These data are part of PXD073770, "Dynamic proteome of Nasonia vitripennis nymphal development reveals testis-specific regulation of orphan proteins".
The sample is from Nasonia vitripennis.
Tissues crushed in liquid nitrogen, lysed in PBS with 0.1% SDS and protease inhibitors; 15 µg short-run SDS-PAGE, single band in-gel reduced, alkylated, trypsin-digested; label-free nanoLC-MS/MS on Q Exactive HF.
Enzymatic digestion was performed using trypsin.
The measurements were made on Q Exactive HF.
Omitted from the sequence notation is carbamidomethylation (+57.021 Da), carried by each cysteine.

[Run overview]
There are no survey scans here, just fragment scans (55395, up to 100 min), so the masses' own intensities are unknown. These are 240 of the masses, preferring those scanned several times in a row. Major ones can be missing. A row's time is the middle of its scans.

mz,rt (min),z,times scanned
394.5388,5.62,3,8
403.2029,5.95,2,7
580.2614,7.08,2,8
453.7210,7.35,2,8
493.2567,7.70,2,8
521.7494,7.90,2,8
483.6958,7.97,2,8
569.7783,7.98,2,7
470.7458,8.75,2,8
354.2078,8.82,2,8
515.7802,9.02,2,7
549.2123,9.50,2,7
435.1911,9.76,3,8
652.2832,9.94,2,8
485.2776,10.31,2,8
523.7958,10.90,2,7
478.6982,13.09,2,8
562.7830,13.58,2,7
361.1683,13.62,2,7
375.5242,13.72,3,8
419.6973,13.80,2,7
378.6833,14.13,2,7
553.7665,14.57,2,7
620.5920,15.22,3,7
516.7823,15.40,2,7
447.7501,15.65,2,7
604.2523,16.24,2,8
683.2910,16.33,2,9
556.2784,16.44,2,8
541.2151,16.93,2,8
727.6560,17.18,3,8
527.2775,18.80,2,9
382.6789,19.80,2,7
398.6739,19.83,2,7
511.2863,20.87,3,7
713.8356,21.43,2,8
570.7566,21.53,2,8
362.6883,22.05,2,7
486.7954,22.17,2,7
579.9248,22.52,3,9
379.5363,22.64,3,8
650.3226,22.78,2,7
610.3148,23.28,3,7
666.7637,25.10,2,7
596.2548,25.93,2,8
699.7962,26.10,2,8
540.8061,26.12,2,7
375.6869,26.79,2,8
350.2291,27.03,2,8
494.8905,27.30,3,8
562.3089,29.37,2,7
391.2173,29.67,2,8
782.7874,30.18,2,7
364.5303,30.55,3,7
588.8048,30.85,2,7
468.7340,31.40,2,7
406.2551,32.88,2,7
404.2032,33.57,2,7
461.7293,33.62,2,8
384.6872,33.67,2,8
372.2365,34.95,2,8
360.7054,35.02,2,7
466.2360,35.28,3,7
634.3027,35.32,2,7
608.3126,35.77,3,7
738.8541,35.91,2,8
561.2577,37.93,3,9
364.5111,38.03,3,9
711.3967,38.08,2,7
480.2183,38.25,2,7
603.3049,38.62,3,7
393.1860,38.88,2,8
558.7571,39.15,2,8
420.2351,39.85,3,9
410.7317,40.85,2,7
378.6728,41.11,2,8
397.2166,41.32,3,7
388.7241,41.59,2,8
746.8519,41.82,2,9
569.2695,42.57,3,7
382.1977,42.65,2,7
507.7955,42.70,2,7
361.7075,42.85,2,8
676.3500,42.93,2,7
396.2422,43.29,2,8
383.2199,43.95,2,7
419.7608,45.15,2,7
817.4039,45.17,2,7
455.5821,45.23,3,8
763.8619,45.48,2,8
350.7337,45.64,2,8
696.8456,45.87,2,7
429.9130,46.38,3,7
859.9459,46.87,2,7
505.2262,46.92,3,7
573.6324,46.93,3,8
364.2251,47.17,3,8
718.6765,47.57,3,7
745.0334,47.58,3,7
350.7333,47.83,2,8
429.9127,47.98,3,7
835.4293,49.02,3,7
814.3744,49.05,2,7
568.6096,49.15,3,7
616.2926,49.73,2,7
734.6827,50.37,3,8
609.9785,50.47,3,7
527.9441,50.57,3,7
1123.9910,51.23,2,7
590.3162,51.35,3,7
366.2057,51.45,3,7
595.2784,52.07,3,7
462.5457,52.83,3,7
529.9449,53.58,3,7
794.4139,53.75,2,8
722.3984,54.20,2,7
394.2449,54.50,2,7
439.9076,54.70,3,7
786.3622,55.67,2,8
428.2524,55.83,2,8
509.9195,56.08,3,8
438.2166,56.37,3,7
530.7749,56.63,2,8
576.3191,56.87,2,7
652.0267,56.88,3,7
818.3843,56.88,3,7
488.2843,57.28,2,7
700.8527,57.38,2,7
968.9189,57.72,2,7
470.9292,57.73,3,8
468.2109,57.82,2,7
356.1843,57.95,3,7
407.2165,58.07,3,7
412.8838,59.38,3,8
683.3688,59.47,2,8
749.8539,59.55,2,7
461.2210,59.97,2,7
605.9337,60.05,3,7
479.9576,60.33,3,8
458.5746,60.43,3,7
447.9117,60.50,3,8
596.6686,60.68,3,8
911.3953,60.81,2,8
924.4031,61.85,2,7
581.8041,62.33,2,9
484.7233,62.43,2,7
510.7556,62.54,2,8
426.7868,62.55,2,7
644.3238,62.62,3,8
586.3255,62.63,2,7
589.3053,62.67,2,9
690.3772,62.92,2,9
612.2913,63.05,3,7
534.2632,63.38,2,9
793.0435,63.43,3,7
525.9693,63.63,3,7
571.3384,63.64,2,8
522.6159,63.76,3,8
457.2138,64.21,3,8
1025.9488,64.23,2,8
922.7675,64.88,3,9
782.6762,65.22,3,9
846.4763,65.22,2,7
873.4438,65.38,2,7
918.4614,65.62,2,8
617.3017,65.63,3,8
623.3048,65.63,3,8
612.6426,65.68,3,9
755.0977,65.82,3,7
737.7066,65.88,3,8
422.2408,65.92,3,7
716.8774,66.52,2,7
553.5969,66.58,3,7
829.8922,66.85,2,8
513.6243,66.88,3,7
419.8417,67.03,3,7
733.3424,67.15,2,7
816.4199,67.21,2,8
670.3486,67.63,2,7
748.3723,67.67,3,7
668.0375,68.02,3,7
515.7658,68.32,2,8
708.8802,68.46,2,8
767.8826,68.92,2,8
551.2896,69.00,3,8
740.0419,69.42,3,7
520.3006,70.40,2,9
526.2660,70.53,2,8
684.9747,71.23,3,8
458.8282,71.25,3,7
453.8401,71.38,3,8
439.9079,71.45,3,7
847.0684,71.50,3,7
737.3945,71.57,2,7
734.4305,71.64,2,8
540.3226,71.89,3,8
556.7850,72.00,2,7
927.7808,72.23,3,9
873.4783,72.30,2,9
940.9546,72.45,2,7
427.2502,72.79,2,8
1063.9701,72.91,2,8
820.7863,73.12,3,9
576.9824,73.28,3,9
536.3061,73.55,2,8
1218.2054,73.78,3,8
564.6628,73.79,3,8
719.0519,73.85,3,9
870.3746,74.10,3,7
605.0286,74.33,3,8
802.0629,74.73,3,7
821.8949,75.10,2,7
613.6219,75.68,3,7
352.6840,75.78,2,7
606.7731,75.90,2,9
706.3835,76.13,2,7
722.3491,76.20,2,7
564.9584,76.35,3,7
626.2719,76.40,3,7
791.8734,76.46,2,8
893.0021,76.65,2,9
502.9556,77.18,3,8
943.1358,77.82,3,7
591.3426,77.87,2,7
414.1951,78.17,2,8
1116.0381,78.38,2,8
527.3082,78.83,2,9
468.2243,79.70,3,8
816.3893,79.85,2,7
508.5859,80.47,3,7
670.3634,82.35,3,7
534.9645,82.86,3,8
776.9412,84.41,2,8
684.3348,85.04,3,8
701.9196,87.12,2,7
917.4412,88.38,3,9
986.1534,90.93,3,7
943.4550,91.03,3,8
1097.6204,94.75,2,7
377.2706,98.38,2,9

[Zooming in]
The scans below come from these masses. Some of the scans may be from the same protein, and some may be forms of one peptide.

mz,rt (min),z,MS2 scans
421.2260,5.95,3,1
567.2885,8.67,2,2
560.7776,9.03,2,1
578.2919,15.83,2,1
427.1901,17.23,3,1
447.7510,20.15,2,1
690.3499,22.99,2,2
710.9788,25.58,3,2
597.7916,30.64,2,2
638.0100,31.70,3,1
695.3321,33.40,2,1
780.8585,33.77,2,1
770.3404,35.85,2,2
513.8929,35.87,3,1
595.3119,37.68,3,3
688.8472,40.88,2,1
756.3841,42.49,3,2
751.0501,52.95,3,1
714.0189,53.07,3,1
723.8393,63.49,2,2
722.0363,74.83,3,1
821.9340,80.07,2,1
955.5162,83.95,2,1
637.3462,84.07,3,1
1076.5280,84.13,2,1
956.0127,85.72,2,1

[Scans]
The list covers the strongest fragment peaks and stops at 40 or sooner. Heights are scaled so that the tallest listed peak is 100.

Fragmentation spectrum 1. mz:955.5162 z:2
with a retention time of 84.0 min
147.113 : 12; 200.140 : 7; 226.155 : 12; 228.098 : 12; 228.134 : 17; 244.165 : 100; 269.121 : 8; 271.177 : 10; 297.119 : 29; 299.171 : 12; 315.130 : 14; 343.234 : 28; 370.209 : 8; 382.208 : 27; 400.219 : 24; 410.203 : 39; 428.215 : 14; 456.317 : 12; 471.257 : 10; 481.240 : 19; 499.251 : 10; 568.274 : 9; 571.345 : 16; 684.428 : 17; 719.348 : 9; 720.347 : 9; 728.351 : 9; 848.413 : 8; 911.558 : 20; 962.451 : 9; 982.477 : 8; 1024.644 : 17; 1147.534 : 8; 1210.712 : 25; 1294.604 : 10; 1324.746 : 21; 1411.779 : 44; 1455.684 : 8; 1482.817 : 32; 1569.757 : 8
Candidate peptides: {"EAGGLASNGEINILDIVPK": "99%"}
From: Fructose-1,6-bisphosphatase isozyme 2 (100114529, A0A7M7IPB6)
Explained peaks:
* 244.165 = y2
* 1411.779 = y13
* 410.203 = b5-18
* 1482.817 = y14
* 297.119 = b4-18
* 343.234 = y3
* 1210.712 = y11
* 400.219 = a5
* 1324.746 = y12
* 911.558 = y8
* 481.240 = b6-18
* 684.428 = y6
* 228.134 = IN internal
* 1024.644 = y9
* 571.345 = y5
* 428.215 = b5
* 315.130 = b4
* 299.171 = AGGL internal
* 226.155 = y2-18
* 147.113 = y1
* 456.317 = y4
* 499.251 = b6
* 471.257 = a6
* 568.274 = b7-18
* 200.140 = IN-28 internal

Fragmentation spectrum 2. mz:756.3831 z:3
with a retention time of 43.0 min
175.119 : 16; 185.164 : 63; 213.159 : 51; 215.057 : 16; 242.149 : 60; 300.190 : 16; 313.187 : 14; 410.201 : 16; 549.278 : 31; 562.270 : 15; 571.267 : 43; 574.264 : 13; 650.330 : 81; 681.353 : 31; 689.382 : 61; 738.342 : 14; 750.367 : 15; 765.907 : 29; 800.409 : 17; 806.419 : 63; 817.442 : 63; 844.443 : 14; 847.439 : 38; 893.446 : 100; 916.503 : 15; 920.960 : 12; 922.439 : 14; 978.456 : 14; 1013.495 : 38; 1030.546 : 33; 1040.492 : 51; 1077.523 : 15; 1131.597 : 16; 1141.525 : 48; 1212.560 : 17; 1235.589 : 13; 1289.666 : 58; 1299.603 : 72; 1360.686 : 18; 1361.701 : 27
Candidate peptides: {"AGIANM(ox)YGIAGTTNVQGEEVKK": "99%"}
From: Fructose-1,6-bisphosphatase isozyme 2 (100114529, A0A7M7IPB6)
Explained peaks:
* 817.442 = y7
* 689.382 = y6
* 242.149 = b3
* 1289.666 = y12
* 1013.495 = y19(2+)
* 847.439 = y16(2+)
* 1030.546 = y9
* 765.907 = y15(2+)
* 1360.686 = y13
* 800.409 = y7-17
* 410.201 = b5-17
* 1131.597 = y10
* 750.367 = prec-18(3+)
* 916.503 = y8
* 313.187 = b4
* 978.456 = b10
* 574.264 = b6
* 920.960 = y17(2+)
Apparently also in the isolation window: LVSATM(ox)SGVTTCLR [z=2] - y1 175.119, b2 213.159, b3 300.190, y4 549.278, y5 650.330, y7 806.419, y8 893.446, y10 1141.525, y11 1212.560, y12 1299.603

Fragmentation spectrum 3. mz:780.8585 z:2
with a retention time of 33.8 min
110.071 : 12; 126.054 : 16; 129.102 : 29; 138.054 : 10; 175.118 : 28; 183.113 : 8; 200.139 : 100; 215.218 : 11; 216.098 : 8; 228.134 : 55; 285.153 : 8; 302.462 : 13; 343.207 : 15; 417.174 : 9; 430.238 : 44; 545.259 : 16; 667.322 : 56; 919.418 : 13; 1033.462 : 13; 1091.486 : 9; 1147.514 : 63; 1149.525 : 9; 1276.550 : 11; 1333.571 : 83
Candidate peptides: {"NLGEGGNTCLDSPAR": "99%"}
From: Polypeptide N-acetylgalactosaminyltransferase (A0A7M7IZG8)
Explained peaks:
* 200.139 = a2
* 1333.571 = y13
* 1147.514 = y11
* 228.134 = b2
* 430.238 = y4
* 175.118 = y1
* 545.259 = y5
* 343.207 = y3
* 919.418 = y8
* 1033.462 = y9
* 1276.550 = y12
* 216.098 = NT internal
* 285.153 = b3

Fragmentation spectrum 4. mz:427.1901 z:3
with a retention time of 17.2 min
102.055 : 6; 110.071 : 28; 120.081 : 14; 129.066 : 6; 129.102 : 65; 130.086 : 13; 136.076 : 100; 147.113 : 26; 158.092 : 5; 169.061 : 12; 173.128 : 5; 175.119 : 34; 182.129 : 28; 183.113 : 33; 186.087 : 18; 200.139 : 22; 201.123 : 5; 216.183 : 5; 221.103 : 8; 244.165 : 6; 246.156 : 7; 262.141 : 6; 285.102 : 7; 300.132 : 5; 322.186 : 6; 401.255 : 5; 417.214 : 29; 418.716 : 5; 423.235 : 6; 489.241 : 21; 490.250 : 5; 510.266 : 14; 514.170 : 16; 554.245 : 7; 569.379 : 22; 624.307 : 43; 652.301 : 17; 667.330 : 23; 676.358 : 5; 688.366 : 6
Candidate peptides: unassigned

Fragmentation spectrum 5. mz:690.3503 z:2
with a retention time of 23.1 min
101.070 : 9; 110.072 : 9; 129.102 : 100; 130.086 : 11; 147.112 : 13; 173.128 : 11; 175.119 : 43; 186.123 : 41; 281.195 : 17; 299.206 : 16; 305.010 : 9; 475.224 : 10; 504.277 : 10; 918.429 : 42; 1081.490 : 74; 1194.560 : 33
Candidate peptides: {"GKIYSINEGNER": "90%"}
From: Fructose-1,6-bisphosphatase isozyme 2 (100114529, A0A7M7IPB6)
Explained peaks:
* 1081.490 = y9
* 175.119 = y1
* 918.429 = y8
* 186.123 = b2
* 1194.560 = y10
* 281.195 = b3-18
* 299.206 = b3
* 475.224 = y4

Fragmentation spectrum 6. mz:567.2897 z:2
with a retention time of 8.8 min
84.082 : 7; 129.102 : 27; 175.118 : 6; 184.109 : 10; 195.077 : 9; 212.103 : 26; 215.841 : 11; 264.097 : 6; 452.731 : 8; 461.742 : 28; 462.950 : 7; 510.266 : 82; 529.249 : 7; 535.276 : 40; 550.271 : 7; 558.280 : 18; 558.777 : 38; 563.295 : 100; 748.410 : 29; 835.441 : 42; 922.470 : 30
Candidate peptides: {"NPSSGKPYGAR": "99%"}
From: Fructose-1,6-bisphosphatase isozyme 2 (100114529, A0A7M7IPB6)
Explained peaks:
* 563.295 = y5
* 510.266 = y10(2+)
* 835.441 = y8
* 558.777 = prec-17(2+)
* 922.470 = y9
* 748.410 = y7
* 461.742 = y9(2+)
* 212.103 = b2
* 558.280 = prec-18(2+)
* 184.109 = a2
* 195.077 = b2-17
* 452.731 = y9-18(2+)
* 84.082 = immonium K-17
* 175.118 = y1

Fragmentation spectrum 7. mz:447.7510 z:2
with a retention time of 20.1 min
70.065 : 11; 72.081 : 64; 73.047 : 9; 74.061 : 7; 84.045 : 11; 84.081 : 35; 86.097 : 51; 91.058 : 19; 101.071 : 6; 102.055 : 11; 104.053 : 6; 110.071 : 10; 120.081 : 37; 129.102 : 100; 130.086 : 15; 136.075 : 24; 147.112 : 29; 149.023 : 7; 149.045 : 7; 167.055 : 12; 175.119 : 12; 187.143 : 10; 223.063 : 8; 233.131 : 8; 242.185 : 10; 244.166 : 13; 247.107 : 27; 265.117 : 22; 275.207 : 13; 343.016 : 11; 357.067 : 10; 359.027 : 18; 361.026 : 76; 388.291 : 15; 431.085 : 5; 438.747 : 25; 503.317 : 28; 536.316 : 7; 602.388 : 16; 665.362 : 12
Candidate peptides: {"EYVDLKK": "99%"}
From: Fructose-1,6-bisphosphatase isozyme 2 (100114529, A0A7M7IPB6)
Explained peaks:
* 129.102 = y1-18
* 72.081 = immonium V
* 86.097 = immonium L/I
* 84.081 = immonium K-17
* 147.112 = y1
* 503.317 = y4
* 438.747 = prec-18(2+)
* 136.075 = immonium Y
* 265.117 = a2
* 602.388 = y5
* 130.086 = y1-17
* 388.291 = y3
* 275.207 = y2
* 102.055 = a1
* 84.045 = immonium E-18

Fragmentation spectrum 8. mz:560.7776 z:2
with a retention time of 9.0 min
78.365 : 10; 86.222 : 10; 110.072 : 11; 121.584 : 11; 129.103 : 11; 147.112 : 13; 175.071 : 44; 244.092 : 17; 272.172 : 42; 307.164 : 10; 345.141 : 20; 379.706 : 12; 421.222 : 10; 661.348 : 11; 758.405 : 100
Candidate peptides: {"SSSTPTPTQSK": "90%"}
From: Heterochromatin protein 1 (100113560, A0A7M7GFS1)
Explained peaks:
* 758.405 = y7
* 175.071 = b2
* 345.141 = b4-18
* 244.092 = b3-18
* 147.112 = y1
* 379.706 = y7(2+)
* 661.348 = y6
* 129.103 = y1-18
* 421.222 = y8-18(2+)

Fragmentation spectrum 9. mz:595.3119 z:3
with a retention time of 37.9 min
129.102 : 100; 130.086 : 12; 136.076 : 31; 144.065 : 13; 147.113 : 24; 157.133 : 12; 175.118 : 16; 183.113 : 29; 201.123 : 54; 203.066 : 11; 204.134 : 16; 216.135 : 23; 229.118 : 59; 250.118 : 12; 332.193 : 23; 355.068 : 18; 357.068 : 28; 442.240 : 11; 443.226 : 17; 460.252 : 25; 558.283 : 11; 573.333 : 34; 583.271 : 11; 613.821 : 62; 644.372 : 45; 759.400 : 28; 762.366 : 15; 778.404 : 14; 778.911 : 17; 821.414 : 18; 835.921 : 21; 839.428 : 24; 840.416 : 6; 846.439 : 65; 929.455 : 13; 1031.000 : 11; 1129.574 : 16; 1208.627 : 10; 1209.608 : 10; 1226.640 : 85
Candidate peptides: {"LDNSKPPSVSDALQQGK": "99%"}
From: Fructose-1,6-bisphosphatase isozyme 2 (100114529, A0A7M7IPB6)
Explained peaks:
* 129.102 = y1-18
* 1226.640 = y12
* 846.439 = y8
* 613.821 = y12(2+)
* 229.118 = b2
* 201.123 = a2
* 644.372 = y6
* 573.333 = y5
* 759.400 = y7
* 460.252 = y4
* 147.113 = y1
* 839.428 = b8
* 332.193 = y3
* 216.135 = SK internal
* 835.921 = y16(2+)
* 821.414 = b8-18
* 778.911 = y15(2+) isotope
* 443.226 = y4-17
* 1129.574 = y11
* 204.134 = y2
* 778.404 = y15(2+)
* 130.086 = y1-17
* 583.271 = PPSVSD internal
* 203.066 = SD internal
* 558.283 = b5
* 442.240 = y4-18
* 1208.627 = y12-18
* 1209.608 = y12-17

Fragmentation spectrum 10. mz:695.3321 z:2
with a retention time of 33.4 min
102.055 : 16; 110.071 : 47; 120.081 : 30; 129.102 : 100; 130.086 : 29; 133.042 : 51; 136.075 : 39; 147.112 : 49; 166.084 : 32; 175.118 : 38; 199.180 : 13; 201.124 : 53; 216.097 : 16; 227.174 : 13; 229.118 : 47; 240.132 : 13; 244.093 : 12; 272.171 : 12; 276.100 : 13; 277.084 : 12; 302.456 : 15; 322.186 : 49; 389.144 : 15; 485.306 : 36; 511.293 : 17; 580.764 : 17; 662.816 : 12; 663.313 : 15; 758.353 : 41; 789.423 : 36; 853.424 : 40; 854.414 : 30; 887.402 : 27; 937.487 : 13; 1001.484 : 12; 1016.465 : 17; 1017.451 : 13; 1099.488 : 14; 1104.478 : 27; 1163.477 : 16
Candidate peptides: {"LLM(ox)EECSPAAPR": "99%"}
From: Polypeptide N-acetylgalactosaminyltransferase (A0A7M7IZG8)
Explained peaks:
* 133.042 = immonium C(cam)
* 758.353 = y7
* 175.118 = y1
* 887.402 = y8
* 511.293 = y5
* 102.055 = immonium E
* 1163.477 = y10
* 199.180 = a2
* 227.174 = b2
* 272.171 = y2

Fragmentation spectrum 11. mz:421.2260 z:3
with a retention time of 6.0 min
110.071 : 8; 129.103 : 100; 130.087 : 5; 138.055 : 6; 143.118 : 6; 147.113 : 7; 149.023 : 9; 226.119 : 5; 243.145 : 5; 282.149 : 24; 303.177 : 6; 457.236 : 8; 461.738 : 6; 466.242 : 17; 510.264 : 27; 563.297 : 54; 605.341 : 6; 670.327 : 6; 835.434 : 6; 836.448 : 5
Against scan 6, this peptide measures about 128.09 Da heavier. Recurring here: that scan's y5, y8, y9(2+) and y10(2+).
Candidate peptides: {"KNPSSGKPYGAR": "99%"}
From: Fructose-1,6-bisphosphatase isozyme 2 (100114529, A0A7M7IPB6)
Explained peaks:
* 563.297 = y5
* 510.264 = y10(2+)
* 282.149 = y5(2+)
* 466.242 = y4
* 457.236 = PSSGK internal
* 303.177 = y3
* 461.738 = y9(2+)
* 835.434 = y8
* 243.145 = b2
* 226.119 = b2-17

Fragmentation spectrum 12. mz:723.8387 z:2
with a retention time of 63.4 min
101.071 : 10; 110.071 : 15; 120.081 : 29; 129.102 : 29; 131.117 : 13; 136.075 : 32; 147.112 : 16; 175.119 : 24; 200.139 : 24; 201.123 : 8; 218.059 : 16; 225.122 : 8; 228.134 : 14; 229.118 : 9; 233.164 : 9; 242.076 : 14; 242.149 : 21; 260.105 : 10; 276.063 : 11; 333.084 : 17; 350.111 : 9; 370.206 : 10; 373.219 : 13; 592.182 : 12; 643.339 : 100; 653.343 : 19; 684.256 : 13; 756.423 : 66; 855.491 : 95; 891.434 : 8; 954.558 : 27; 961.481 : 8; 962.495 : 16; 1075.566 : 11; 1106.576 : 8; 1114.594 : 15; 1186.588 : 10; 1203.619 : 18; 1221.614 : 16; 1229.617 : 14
Candidate peptides: not identified

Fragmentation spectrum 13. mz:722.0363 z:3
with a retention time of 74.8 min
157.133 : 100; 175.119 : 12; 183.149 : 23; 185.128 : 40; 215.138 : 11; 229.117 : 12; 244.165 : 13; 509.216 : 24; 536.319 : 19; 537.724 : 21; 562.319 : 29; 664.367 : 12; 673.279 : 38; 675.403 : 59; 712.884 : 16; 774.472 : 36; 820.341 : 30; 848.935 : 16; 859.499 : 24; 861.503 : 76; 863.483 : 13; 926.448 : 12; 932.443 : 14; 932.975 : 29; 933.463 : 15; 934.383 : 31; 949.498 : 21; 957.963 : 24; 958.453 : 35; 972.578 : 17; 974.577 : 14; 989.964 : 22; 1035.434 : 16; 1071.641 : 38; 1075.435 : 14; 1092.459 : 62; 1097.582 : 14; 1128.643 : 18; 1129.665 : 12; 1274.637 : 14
Candidate peptides: not identified

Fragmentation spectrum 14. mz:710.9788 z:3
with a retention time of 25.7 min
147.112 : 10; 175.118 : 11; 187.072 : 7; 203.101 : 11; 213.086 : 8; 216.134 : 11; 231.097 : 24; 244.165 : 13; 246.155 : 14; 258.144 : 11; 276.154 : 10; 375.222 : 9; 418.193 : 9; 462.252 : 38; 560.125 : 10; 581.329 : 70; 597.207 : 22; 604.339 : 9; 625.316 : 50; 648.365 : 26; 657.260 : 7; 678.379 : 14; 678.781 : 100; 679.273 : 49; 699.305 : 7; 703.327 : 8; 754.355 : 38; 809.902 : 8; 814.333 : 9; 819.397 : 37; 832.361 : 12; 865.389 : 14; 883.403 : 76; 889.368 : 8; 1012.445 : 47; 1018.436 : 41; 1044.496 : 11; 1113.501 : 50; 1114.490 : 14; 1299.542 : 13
Candidate peptides: {"SKDSPSTEGETEEEYSVEK": "99%"}
From: Heterochromatin protein 1 (100113560, A0A7M7GFS1)
Explained peaks:
* 883.403 = y7
* 625.316 = y5
* 1113.501 = y9
* 1012.445 = y8
* 1018.436 = b10
* 462.252 = y4
* 754.355 = y6
* 231.097 = TE internal
* 865.389 = y7-18
* 1299.542 = y11
* 832.361 = b8
* 258.144 = y2-18
* 216.134 = b2
* 203.101 = TE-28 internal
* 276.154 = y2
* 147.112 = y1
* 375.222 = y3
* 418.193 = b4
* 703.327 = b7
* 213.086 = TE-18 internal
* 187.072 = EG internal

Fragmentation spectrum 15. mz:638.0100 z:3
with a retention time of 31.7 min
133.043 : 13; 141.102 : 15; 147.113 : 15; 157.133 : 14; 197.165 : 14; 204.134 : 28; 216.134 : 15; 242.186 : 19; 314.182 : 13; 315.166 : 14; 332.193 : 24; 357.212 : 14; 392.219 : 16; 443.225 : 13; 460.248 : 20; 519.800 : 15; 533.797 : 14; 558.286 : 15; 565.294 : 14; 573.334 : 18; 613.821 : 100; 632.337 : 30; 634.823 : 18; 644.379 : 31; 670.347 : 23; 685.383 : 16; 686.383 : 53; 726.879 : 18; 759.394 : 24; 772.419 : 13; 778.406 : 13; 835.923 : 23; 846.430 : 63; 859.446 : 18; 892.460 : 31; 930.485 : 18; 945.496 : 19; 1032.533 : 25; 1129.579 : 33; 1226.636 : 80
Relative to scan 9, the neutral mass is about 128.09 Da heavier. The peaks in common include scan 9's y6, y7, y8, y11, y12, y12(2+), y15(2+) and y16(2+). Shifted by that mass: scan 9's b2 to 357.212 (b3 here), b5 to 686.383 (b6 here).
Candidate peptides: {"KLDNSKPPSVSDALQQGK": "99%"}
From: Fructose-1,6-bisphosphatase isozyme 2 (100114529, A0A7M7IPB6)
Explained peaks:
* 613.821 = y12(2+)
* 1226.636 = y12
* 846.430 = y8
* 686.383 = b6
* 1129.579 = y11
* 892.460 = y17(2+)
* 644.379 = y6
* 632.337 = prec-17(3+)
* 204.134 = y2
* 1032.533 = y10
* 332.193 = y3
* 759.394 = y7
* 670.347 = b13(2+)
* 835.923 = y16(2+)
* 460.248 = y4
* 945.496 = y9
* 242.186 = b2
* 726.879 = b14(2+)
* 573.334 = y5
* 634.823 = b12(2+)
* 392.219 = b7(2+)
* 558.286 = b5
* 147.113 = y1
* 216.134 = SK internal
* 565.294 = y11(2+)
* 357.212 = b3
* 315.166 = y3-17
* 533.797 = b10(2+)
* 443.225 = y4-17
* 314.182 = y3-18
* 778.406 = y15(2+)
Apparently also in the isolation window: ALCASSPELAQK [z=2] - y6 685.383, y7 772.419, y8 859.446, y9 930.485

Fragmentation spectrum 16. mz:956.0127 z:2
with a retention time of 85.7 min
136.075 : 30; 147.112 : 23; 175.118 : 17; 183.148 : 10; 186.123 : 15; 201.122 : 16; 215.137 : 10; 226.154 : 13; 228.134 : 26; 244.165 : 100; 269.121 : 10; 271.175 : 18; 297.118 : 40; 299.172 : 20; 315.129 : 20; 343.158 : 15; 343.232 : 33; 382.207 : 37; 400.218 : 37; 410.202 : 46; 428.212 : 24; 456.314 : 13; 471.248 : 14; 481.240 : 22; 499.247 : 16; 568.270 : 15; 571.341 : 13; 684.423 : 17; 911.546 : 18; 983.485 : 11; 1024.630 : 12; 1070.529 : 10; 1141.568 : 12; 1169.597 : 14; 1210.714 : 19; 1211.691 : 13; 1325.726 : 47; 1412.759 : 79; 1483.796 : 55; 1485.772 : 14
Against scan 1, this peptide measures about 0.99 Da heavier. The peaks in common include that scan's y1, y2, y3, y4, y5, y6, y8 and y9. Shifted by that mass: scan 1's y12 to 1325.726, y13 to 1412.759, y14 to 1483.796.
Candidate peptides: {"EAGGLASN(deam)GEINILDIVPK": "90%"}
From: Fructose-1,6-bisphosphatase isozyme 2 (100114529, A0A7M7IPB6)
Explained peaks:
* 244.165 = y2
* 1412.759 = y13
* 1483.796 = y14
* 1325.726 = y12
* 410.202 = b5-18
* 297.118 = b4-18
* 400.218 = a5
* 343.232 = y3
* 228.134 = IN internal
* 428.212 = b5
* 147.112 = y1
* 481.240 = b6-18
* 299.172 = AGGL internal
* 315.129 = b4
* 911.546 = y8
* 684.423 = y6
* 499.247 = b6
* 568.270 = b7-18
* 571.341 = y5
* 456.314 = y4
* 226.154 = y2-18
* 1024.630 = y9

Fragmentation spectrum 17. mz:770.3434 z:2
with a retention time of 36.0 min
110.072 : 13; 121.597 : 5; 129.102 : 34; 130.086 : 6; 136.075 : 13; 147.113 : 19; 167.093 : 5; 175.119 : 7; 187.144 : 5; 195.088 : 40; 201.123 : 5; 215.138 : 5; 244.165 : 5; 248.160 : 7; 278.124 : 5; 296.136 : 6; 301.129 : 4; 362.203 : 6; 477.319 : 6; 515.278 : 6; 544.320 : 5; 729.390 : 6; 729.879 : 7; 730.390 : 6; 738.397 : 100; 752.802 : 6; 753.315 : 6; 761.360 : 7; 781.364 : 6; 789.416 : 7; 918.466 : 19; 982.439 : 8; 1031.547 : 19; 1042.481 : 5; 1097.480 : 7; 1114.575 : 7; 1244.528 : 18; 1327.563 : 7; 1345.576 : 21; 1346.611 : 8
Candidate peptides: {"GHTFDSNCMTLTR": "90%"}
From: Fructose-1,6-bisphosphatase isozyme 2 (100114529, A0A7M7IPB6)
Explained peaks:
* 195.088 = b2
* 1345.576 = y11
* 1244.528 = y10
* 110.072 = immonium H
* 982.439 = y8
* 1327.563 = y11-18
* 175.119 = y1
* 1097.480 = y9
* 781.364 = y6
* 296.136 = b3
* 278.124 = b3-18
* 167.093 = a2

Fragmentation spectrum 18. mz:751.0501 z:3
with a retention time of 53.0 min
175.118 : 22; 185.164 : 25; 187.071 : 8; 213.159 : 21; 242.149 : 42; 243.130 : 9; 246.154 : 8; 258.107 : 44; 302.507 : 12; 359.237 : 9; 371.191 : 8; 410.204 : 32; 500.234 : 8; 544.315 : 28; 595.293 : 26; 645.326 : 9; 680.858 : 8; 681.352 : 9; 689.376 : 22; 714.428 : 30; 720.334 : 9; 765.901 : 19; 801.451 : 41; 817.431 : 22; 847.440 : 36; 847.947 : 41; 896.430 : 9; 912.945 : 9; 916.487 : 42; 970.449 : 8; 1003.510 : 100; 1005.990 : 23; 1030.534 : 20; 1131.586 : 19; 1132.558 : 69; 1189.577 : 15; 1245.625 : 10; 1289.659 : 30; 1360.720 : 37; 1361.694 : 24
Relative to scan 2, the neutral mass is about 16.00 Da lighter. Shared peaks include that scan's y6, y7, y8, y9, y10, y12, y15(2+) and y16(2+). Moved by the same mass, divided by the ion's charge: that scan's y17(2+) to 912.945.
Candidate peptides: {"AGIANMYGIAGTTNVQGEEVKK": "90%"}
From: Fructose-1,6-bisphosphatase isozyme 2 (100114529, A0A7M7IPB6)
Explained peaks:
* 916.487 = y8
* 242.149 = b3
* 847.947 = y16(2+) isotope
* 1360.720 = y13
* 847.440 = y16(2+)
* 410.204 = b5-17
* 1289.659 = y12
* 689.376 = y6
* 817.431 = y7
* 1030.534 = y9
* 765.901 = y15(2+)
* 1131.586 = y10
* 645.326 = y12(2+)
* 912.945 = y17(2+)
* 680.858 = y13(2+)

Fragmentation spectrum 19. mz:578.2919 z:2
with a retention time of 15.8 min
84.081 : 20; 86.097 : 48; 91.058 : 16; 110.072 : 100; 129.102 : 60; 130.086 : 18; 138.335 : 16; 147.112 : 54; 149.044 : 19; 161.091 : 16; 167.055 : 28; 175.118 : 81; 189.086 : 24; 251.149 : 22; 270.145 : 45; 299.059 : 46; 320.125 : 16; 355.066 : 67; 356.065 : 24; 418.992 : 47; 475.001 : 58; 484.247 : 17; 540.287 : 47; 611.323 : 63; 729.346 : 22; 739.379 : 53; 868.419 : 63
Candidate peptides: {"STVEQAHLDR": "99%"}
From: Putative odorant binding protein 58 (OBP58, G8B1R3)
Explained peaks:
* 110.072 = immonium H
* 175.118 = y1
* 868.419 = y7
* 611.323 = y5
* 739.379 = y6
* 86.097 = immonium L/I
* 540.287 = y4
* 270.145 = b3-18
* 189.086 = b2
* 251.149 = HL internal
* 484.247 = y8(2+)
* 161.091 = a2

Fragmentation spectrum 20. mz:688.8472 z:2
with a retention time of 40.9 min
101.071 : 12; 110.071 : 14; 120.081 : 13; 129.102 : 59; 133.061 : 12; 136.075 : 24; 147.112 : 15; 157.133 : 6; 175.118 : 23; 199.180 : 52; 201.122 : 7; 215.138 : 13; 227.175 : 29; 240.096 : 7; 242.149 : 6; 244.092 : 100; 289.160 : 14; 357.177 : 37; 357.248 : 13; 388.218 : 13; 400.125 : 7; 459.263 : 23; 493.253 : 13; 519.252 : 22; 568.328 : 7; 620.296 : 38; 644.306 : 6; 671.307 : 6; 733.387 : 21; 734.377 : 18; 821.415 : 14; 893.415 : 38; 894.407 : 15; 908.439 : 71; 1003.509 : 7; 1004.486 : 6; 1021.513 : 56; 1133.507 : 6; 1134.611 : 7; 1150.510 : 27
Candidate peptides: {"LLEQCLTTENR": "99%"}
From: ADP-ribosyl cyclase/cyclic ADP-ribose hydrolase (A0A7M7Q3Z8)
Explained peaks:
* 199.180 = a2
* 620.296 = y5
* 893.415 = y7
* 227.175 = b2
* 1150.510 = y9
* 175.118 = y1
* 519.252 = y4
* 733.387 = y6
* 289.160 = y2
* 101.071 = immonium Q
* 644.306 = b5
* 1133.507 = y9-17

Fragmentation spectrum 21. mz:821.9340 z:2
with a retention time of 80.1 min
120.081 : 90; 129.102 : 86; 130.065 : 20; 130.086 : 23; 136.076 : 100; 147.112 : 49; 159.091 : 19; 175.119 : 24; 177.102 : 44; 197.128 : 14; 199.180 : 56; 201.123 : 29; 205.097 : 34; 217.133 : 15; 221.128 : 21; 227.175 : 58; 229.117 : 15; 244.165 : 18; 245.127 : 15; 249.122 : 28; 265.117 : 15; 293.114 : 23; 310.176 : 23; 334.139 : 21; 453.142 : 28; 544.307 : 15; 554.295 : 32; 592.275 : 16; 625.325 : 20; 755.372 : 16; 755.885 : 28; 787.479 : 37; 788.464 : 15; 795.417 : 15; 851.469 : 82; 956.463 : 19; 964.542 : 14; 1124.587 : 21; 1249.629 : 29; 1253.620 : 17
Candidate peptides: {"LLYECIPM(ox)AYIIK": "99%"}
From: Fructose-1,6-bisphosphatase isozyme 2 (100114529, A0A7M7IPB6)
Explained peaks:
* 136.076 = immonium Y
* 129.102 = y1-18
* 851.469 = y7
* 227.175 = b2
* 199.180 = a2
* 147.112 = y1
* 453.142 = YEC internal
* 130.086 = y1-17
* 1124.587 = y9
* 1253.620 = y10
* 592.275 = PM(ox)AYI internal
* 964.542 = y8

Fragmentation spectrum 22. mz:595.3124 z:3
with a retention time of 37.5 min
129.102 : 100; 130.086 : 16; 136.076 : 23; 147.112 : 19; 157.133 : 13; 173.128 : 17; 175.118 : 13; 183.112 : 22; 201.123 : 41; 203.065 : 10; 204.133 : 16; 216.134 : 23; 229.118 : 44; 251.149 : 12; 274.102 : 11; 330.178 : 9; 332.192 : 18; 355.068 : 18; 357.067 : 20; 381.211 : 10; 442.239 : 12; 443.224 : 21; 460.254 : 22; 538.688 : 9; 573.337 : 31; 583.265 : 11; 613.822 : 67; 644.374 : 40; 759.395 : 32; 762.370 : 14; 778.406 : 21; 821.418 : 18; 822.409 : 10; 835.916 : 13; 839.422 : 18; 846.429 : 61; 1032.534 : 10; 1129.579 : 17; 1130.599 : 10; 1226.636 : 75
Same precursor as scan 9 and at about the same time. Shared peaks include scan 9's y6, y7, y8, y11, y12, y12(2+), y15(2+) and y16(2+).
Candidate peptides: {"LDNSKPPSVSDALQQGK": "99%"}
From: Fructose-1,6-bisphosphatase isozyme 2 (100114529, A0A7M7IPB6)
Explained peaks:
* 129.102 = y1-18
* 1226.636 = y12
* 613.822 = y12(2+)
* 846.429 = y8
* 229.118 = b2
* 201.123 = a2
* 644.374 = y6
* 759.395 = y7
* 573.337 = y5
* 216.134 = SK internal
* 460.254 = y4
* 443.224 = y4-17
* 778.406 = y15(2+)
* 147.112 = y1
* 332.192 = y3
* 821.418 = b8-18
* 839.422 = b8
* 1129.579 = y11
* 204.133 = y2
* 130.086 = y1-17
* 835.916 = y16(2+)
* 442.239 = y4-18
* 274.102 = SDA internal
* 822.409 = b8-17
* 203.065 = SD internal
* 381.211 = PPSV internal
* 1032.534 = y10
* 330.178 = NSK internal

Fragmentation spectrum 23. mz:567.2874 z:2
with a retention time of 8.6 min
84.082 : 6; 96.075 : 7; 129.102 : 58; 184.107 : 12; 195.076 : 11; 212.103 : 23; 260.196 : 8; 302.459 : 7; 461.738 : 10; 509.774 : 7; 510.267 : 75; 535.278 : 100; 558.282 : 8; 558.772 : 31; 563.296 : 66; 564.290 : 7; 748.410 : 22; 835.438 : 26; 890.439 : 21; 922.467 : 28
The same precursor as scan 6 and at about the same time. Shared peaks include that scan's b2, y5, y7, y8, y9, y9(2+) and y10(2+).
Candidate peptides: {"NPSSGKPYGAR": "99%"}
From: Fructose-1,6-bisphosphatase isozyme 2 (100114529, A0A7M7IPB6)
Explained peaks:
* 510.267 = y10(2+)
* 563.296 = y5
* 558.772 = prec-17(2+)
* 922.467 = y9
* 835.438 = y8
* 212.103 = b2
* 748.410 = y7
* 184.107 = a2
* 195.076 = b2-17
* 461.738 = y9(2+)
* 558.282 = prec-18(2+)
* 84.082 = immonium K-17

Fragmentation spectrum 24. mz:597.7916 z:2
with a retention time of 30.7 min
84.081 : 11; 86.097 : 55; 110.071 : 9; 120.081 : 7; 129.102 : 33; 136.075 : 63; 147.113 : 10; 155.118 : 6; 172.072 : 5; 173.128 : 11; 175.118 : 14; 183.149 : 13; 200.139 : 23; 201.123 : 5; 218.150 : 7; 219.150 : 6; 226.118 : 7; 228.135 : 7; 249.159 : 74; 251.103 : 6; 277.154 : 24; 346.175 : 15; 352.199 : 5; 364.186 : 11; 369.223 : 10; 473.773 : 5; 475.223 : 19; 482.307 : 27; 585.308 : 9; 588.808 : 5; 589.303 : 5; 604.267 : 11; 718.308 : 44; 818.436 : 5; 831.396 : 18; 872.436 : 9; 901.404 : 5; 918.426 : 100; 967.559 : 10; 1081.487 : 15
Against scan 5, this peptide measures about 185.12 Da lighter. The peaks in common include scan 5's y1, y4, y8 and y9.
Candidate peptides: {"IYSINEGNER": "99%"}
From: Fructose-1,6-bisphosphatase isozyme 2 (100114529, A0A7M7IPB6)
Explained peaks:
* 918.426 = y8
* 249.159 = a2
* 136.075 = immonium Y
* 86.097 = immonium L/I
* 718.308 = y6
* 277.154 = b2
* 200.139 = IN-28 internal
* 475.223 = y4
* 831.396 = y7
* 346.175 = b3-18
* 1081.487 = y9
* 175.118 = y1
* 173.128 = SI-28 internal
* 604.267 = y5
* 364.186 = b3
* 228.135 = IN internal
* 251.103 = YS internal
* 172.072 = GN internal
* 901.404 = y8-17
* 201.123 = SI internal

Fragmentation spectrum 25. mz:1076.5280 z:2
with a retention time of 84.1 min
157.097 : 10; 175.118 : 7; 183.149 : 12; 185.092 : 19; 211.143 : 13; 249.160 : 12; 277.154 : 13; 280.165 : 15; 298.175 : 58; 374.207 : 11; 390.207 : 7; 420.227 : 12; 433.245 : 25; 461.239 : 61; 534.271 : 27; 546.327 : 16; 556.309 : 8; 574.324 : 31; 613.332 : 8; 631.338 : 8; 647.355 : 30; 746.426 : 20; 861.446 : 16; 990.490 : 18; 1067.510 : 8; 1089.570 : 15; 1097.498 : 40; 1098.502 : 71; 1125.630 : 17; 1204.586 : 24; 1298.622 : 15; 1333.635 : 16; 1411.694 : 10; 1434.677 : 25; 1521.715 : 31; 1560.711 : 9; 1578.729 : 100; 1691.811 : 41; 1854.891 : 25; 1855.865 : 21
Candidate peptides: {"SPIYLGSTEDVEDVLNCIK": "99%"}
From: Fructose-1,6-bisphosphatase isozyme 2 (100114529, A0A7M7IPB6)
Explained peaks:
* 1578.729 = y14
* 461.239 = b4
* 298.175 = b3
* 1691.811 = y15
* 1521.715 = y13
* 574.324 = b5
* 647.355 = y5
* 534.271 = y4
* 1854.891 = y16
* 1434.677 = y12
* 433.245 = a4
* 1204.586 = y10
* 746.426 = y6
* 185.092 = b2
* 990.490 = y8
* 861.446 = y7
* 1333.635 = y11
* 546.327 = a5
* 1089.570 = y9
* 280.165 = b3-18
* 211.143 = PI internal
* 277.154 = IY internal
* 183.149 = PI-28 internal
* 249.160 = IY-28 internal
* 420.227 = y3
* 374.207 = PIY internal
* 157.097 = a2
* 1560.711 = y14-18
* 556.309 = b5-18
* 631.338 = b6
* 1067.510 = prec-18(2+)
* 613.332 = b6-18

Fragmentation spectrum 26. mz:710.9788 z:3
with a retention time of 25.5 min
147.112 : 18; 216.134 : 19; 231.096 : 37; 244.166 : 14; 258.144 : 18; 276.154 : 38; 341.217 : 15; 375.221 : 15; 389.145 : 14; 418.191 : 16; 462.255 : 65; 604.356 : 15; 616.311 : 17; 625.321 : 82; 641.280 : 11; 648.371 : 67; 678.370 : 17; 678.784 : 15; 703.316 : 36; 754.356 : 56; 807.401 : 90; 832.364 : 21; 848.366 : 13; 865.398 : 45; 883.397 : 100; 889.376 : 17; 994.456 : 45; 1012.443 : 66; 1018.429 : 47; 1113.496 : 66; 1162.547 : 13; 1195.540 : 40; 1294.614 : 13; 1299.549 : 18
Same precursor as scan 14 and at about the same time. The peaks in common include that scan's y3, y4, y5, y6, y7, y8, y9 and y11.
Candidate peptides: {"SKDSPSTEGETEEEYSVEK": "99%"}
From: Heterochromatin protein 1 (100113560, A0A7M7GFS1)
Explained peaks:
* 883.397 = y7
* 625.321 = y5
* 1113.496 = y9
* 1012.443 = y8
* 462.255 = y4
* 754.356 = y6
* 1018.429 = b10
* 865.398 = y7-18
* 276.154 = y2
* 231.096 = TE internal
* 703.316 = b7
* 832.364 = b8
* 216.134 = b2
* 1299.549 = y11
* 258.144 = y2-18
* 147.112 = y1
* 889.376 = b9
* 418.191 = b4
* 375.221 = y3
* 848.366 = y15-18(2+)
* 641.280 = y11-18(2+)

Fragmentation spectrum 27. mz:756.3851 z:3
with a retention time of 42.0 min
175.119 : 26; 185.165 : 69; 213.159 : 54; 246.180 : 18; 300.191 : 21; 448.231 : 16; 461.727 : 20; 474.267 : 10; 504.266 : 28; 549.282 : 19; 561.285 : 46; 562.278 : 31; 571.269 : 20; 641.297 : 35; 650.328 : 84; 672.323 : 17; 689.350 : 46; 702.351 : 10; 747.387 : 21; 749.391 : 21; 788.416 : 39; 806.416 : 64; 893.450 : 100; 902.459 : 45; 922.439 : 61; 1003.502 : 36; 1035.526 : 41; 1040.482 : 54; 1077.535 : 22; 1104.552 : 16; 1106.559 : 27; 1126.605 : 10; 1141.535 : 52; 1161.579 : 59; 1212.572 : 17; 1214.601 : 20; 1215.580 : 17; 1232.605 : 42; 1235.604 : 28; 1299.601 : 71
Candidate peptides: {"KAGIANM(ox)YGIAGTTNVQGEEVK": "99%"}
From: Fructose-1,6-bisphosphatase isozyme 2 (100114529, A0A7M7IPB6)
Explained peaks:
* 922.439 = b9
* 1161.579 = y11
* 689.350 = y6
* 561.285 = y5
* 902.459 = y8
* 1232.605 = y12
* 1035.526 = b10
* 788.416 = y7
* 1003.502 = y9
* 504.266 = y4
* 1106.559 = b11
* 1214.601 = y12-18
* 461.727 = b9(2+)
* 246.180 = y2
* 672.323 = y6-17
* 1215.580 = y12-17
* 1104.552 = y10
* 702.351 = b7
Apparently also in the isolation window: LVSATM(ox)SGVTTCLR [z=2] - y1 175.119, b2 213.159, b3 300.191, y3 448.231, y4 549.282, y5 650.328, y6 749.391, y7 806.416, y8 893.450, y9 1040.482, y10 1141.535, y11 1212.572, y12 1299.601

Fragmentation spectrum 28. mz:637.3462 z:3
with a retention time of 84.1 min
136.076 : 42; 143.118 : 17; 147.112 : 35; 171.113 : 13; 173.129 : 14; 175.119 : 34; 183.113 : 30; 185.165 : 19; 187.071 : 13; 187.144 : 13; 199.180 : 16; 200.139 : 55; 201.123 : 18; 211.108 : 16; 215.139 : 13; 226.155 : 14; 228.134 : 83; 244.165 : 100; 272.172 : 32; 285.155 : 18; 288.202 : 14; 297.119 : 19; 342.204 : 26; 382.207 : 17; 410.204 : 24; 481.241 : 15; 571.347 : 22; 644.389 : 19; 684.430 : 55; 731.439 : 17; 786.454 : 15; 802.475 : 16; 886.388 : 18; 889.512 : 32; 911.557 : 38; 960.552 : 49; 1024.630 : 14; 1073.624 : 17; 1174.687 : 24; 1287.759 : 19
Same neutral mass as scan 1, in a different charge state and at about the same time. Shared peaks include scan 1's y1, y2, y5, y6, y8 and y9.
Candidate peptides: {"EAGGLASNGEINILDIVPK": "90%"}
From: Fructose-1,6-bisphosphatase isozyme 2 (100114529, A0A7M7IPB6)
Explained peaks:
* 244.165 = y2
* 684.430 = y6
* 911.557 = y8
* 147.112 = y1
* 342.204 = ILD internal
* 410.204 = b5-18
* 571.347 = y5
* 297.119 = b4-18
* 886.388 = b10
* 481.241 = b6-18
* 1024.630 = y9
* 226.155 = y2-18
Apparently also in the isolation window: INLNGILTIASASLVEKR [z=3] - y1 175.119, b2 228.134, y6 731.439, y7 802.475, y8 889.512, y9 960.552, y10 1073.624, y12 1287.759

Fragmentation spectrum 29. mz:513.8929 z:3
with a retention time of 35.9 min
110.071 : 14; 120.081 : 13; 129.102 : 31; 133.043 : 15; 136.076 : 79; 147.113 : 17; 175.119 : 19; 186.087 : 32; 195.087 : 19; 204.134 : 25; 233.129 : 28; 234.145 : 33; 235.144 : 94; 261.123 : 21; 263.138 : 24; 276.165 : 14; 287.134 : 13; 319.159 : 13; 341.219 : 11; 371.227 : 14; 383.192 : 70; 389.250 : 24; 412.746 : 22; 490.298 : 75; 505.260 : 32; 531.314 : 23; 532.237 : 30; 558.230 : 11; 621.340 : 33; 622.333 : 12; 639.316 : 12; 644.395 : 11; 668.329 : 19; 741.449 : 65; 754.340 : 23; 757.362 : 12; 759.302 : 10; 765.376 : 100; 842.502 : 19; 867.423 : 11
Candidate peptides: {"GHTFDSNCMTLTR": "99%"}
From: Fructose-1,6-bisphosphatase isozyme 2 (100114529, A0A7M7IPB6)
Explained peaks:
* 490.298 = y4
* 621.340 = y5
* 389.250 = y3
* 195.087 = b2
* 175.119 = y1
* 133.043 = immonium C(cam)
* 276.165 = y2
* 110.071 = immonium H
* 120.081 = immonium F
* 558.230 = b5
* 759.302 = b7
Apparently also in the isolation window: ANTPILVDGK [z=2] - y1 147.113, b2 186.087, y2 204.134, b3 287.134, y3 319.159, y5 531.314, y6 644.395, y7 741.449, y8 842.502

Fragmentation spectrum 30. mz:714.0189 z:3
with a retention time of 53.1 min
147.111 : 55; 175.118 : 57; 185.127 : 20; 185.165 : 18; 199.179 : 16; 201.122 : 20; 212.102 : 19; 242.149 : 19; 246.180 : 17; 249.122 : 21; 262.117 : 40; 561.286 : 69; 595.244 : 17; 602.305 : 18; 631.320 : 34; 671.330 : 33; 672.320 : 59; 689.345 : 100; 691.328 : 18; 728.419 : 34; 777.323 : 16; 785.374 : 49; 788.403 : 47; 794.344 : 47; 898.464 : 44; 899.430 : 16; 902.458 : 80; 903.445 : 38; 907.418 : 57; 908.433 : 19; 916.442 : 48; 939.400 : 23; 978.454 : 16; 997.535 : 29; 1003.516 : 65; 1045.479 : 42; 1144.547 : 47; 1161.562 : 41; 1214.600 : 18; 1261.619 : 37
Candidate peptides: {"AGIANM(ox)YGIAGTTNVQGEEVK with an M+1 precursor": "99%"}
From: Fructose-1,6-bisphosphatase isozyme 2 (100114529, A0A7M7IPB6)
Explained peaks:
* 689.345 = y6
* 902.458 = y8
* 561.286 = y5
* 1003.516 = y9
* 672.320 = y6-17
* 907.418 = b9
* 147.111 = y1
* 1144.547 = y11-17
* 788.403 = y7
* 794.344 = b8
* 1161.562 = y11
* 671.330 = y6-18
* 185.127 = IA internal
* 242.149 = b3
* 1214.600 = y12-18
* 246.180 = y2
* 777.323 = b8-17
* 978.454 = b10

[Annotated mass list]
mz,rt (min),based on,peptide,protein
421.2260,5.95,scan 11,KNPSSGKPYGAR,"Fructose-1,6-bisphosphatase isozyme 2 (A0A7M7IPB6)"
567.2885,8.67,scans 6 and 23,NPSSGKPYGAR,"Fructose-1,6-bisphosphatase isozyme 2 (A0A7M7IPB6)"
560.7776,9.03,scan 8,SSSTPTPTQSK,Heterochromatin protein 1 (A0A7M7GFS1)
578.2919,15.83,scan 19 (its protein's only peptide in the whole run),STVEQAHLDR,OBP58 (rests on one peptide)
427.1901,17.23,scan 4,no label,-
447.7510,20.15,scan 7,EYVDLKK,"Fructose-1,6-bisphosphatase isozyme 2 (A0A7M7IPB6)"
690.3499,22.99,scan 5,GKIYSINEGNER,"Fructose-1,6-bisphosphatase isozyme 2 (A0A7M7IPB6)"
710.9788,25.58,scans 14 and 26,SKDSPSTEGETEEEYSVEK,Heterochromatin protein 1 (A0A7M7GFS1)
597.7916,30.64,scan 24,IYSINEGNER,"Fructose-1,6-bisphosphatase isozyme 2 (A0A7M7IPB6)"
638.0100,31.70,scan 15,KLDNSKPPSVSDALQQGK,"Fructose-1,6-bisphosphatase isozyme 2 (A0A7M7IPB6)"
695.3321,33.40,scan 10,LLM(ox)EECSPAAPR,Polypeptide N-acetylgalactosaminyltransferase (A0A7M7IZG8)
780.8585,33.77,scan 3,NLGEGGNTCLDSPAR,Polypeptide N-acetylgalactosaminyltransferase (A0A7M7IZG8)
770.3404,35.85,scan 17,GHTFDSNCMTLTR,"Fructose-1,6-bisphosphatase isozyme 2 (A0A7M7IPB6)"
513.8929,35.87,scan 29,GHTFDSNCMTLTR,"Fructose-1,6-bisphosphatase isozyme 2 (A0A7M7IPB6)"
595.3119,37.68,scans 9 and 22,LDNSKPPSVSDALQQGK,"Fructose-1,6-bisphosphatase isozyme 2 (A0A7M7IPB6)"
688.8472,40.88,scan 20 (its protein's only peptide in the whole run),LLEQCLTTENR,ADP-ribosyl cyclase/cyclic ADP-ribose hydrolase (A0A7M7Q3Z8) (rests on one peptide)
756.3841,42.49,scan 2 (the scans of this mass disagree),AGIANM(ox)YGIAGTTNVQGEEVKK,"Fructose-1,6-bisphosphatase isozyme 2 (A0A7M7IPB6)"
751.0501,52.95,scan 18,AGIANMYGIAGTTNVQGEEVKK,"Fructose-1,6-bisphosphatase isozyme 2 (A0A7M7IPB6)"
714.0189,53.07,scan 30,AGIANM(ox)YGIAGTTNVQGEEVK with an M+1 precursor,"Fructose-1,6-bisphosphatase isozyme 2 (A0A7M7IPB6)"
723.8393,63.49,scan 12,no label,-
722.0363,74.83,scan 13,no label,-
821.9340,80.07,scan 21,LLYECIPM(ox)AYIIK,"Fructose-1,6-bisphosphatase isozyme 2 (A0A7M7IPB6)"
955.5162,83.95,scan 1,EAGGLASNGEINILDIVPK,"Fructose-1,6-bisphosphatase isozyme 2 (A0A7M7IPB6)"
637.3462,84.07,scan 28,EAGGLASNGEINILDIVPK,"Fructose-1,6-bisphosphatase isozyme 2 (A0A7M7IPB6)"
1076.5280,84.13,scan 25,SPIYLGSTEDVEDVLNCIK,"Fructose-1,6-bisphosphatase isozyme 2 (A0A7M7IPB6)"
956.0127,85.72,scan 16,EAGGLASN(deam)GEINILDIVPK,"Fructose-1,6-bisphosphatase isozyme 2 (A0A7M7IPB6)"

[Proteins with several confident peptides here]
- Scans 1, 2, 5, 6, 7, 9, 11, 15, 16, 17, 18, 21, 22, 23, 24, 25, 27, 28, 29 and 30: 14 peptides of Fructose-1,6-bisphosphatase isozyme 2 (100114529, A0A7M7IPB6). These scans cover residues 5-17, 53-75, 144-161, 210-221, 229-246, 280-311 and 317-335 of its 338 residues.
- Scans 3 and 10: 2 peptides of Polypeptide N-acetylgalactosaminyltransferase (A0A7M7IZG8). These scans cover residues 489-503 and 623-634 of its 647 residues.
- Scans 8, 14 and 26: 2 peptides of Heterochromatin protein 1 (100113560, A0A7M7GFS1). These scans cover residues 4-22 and 90-100 of its 185 residues.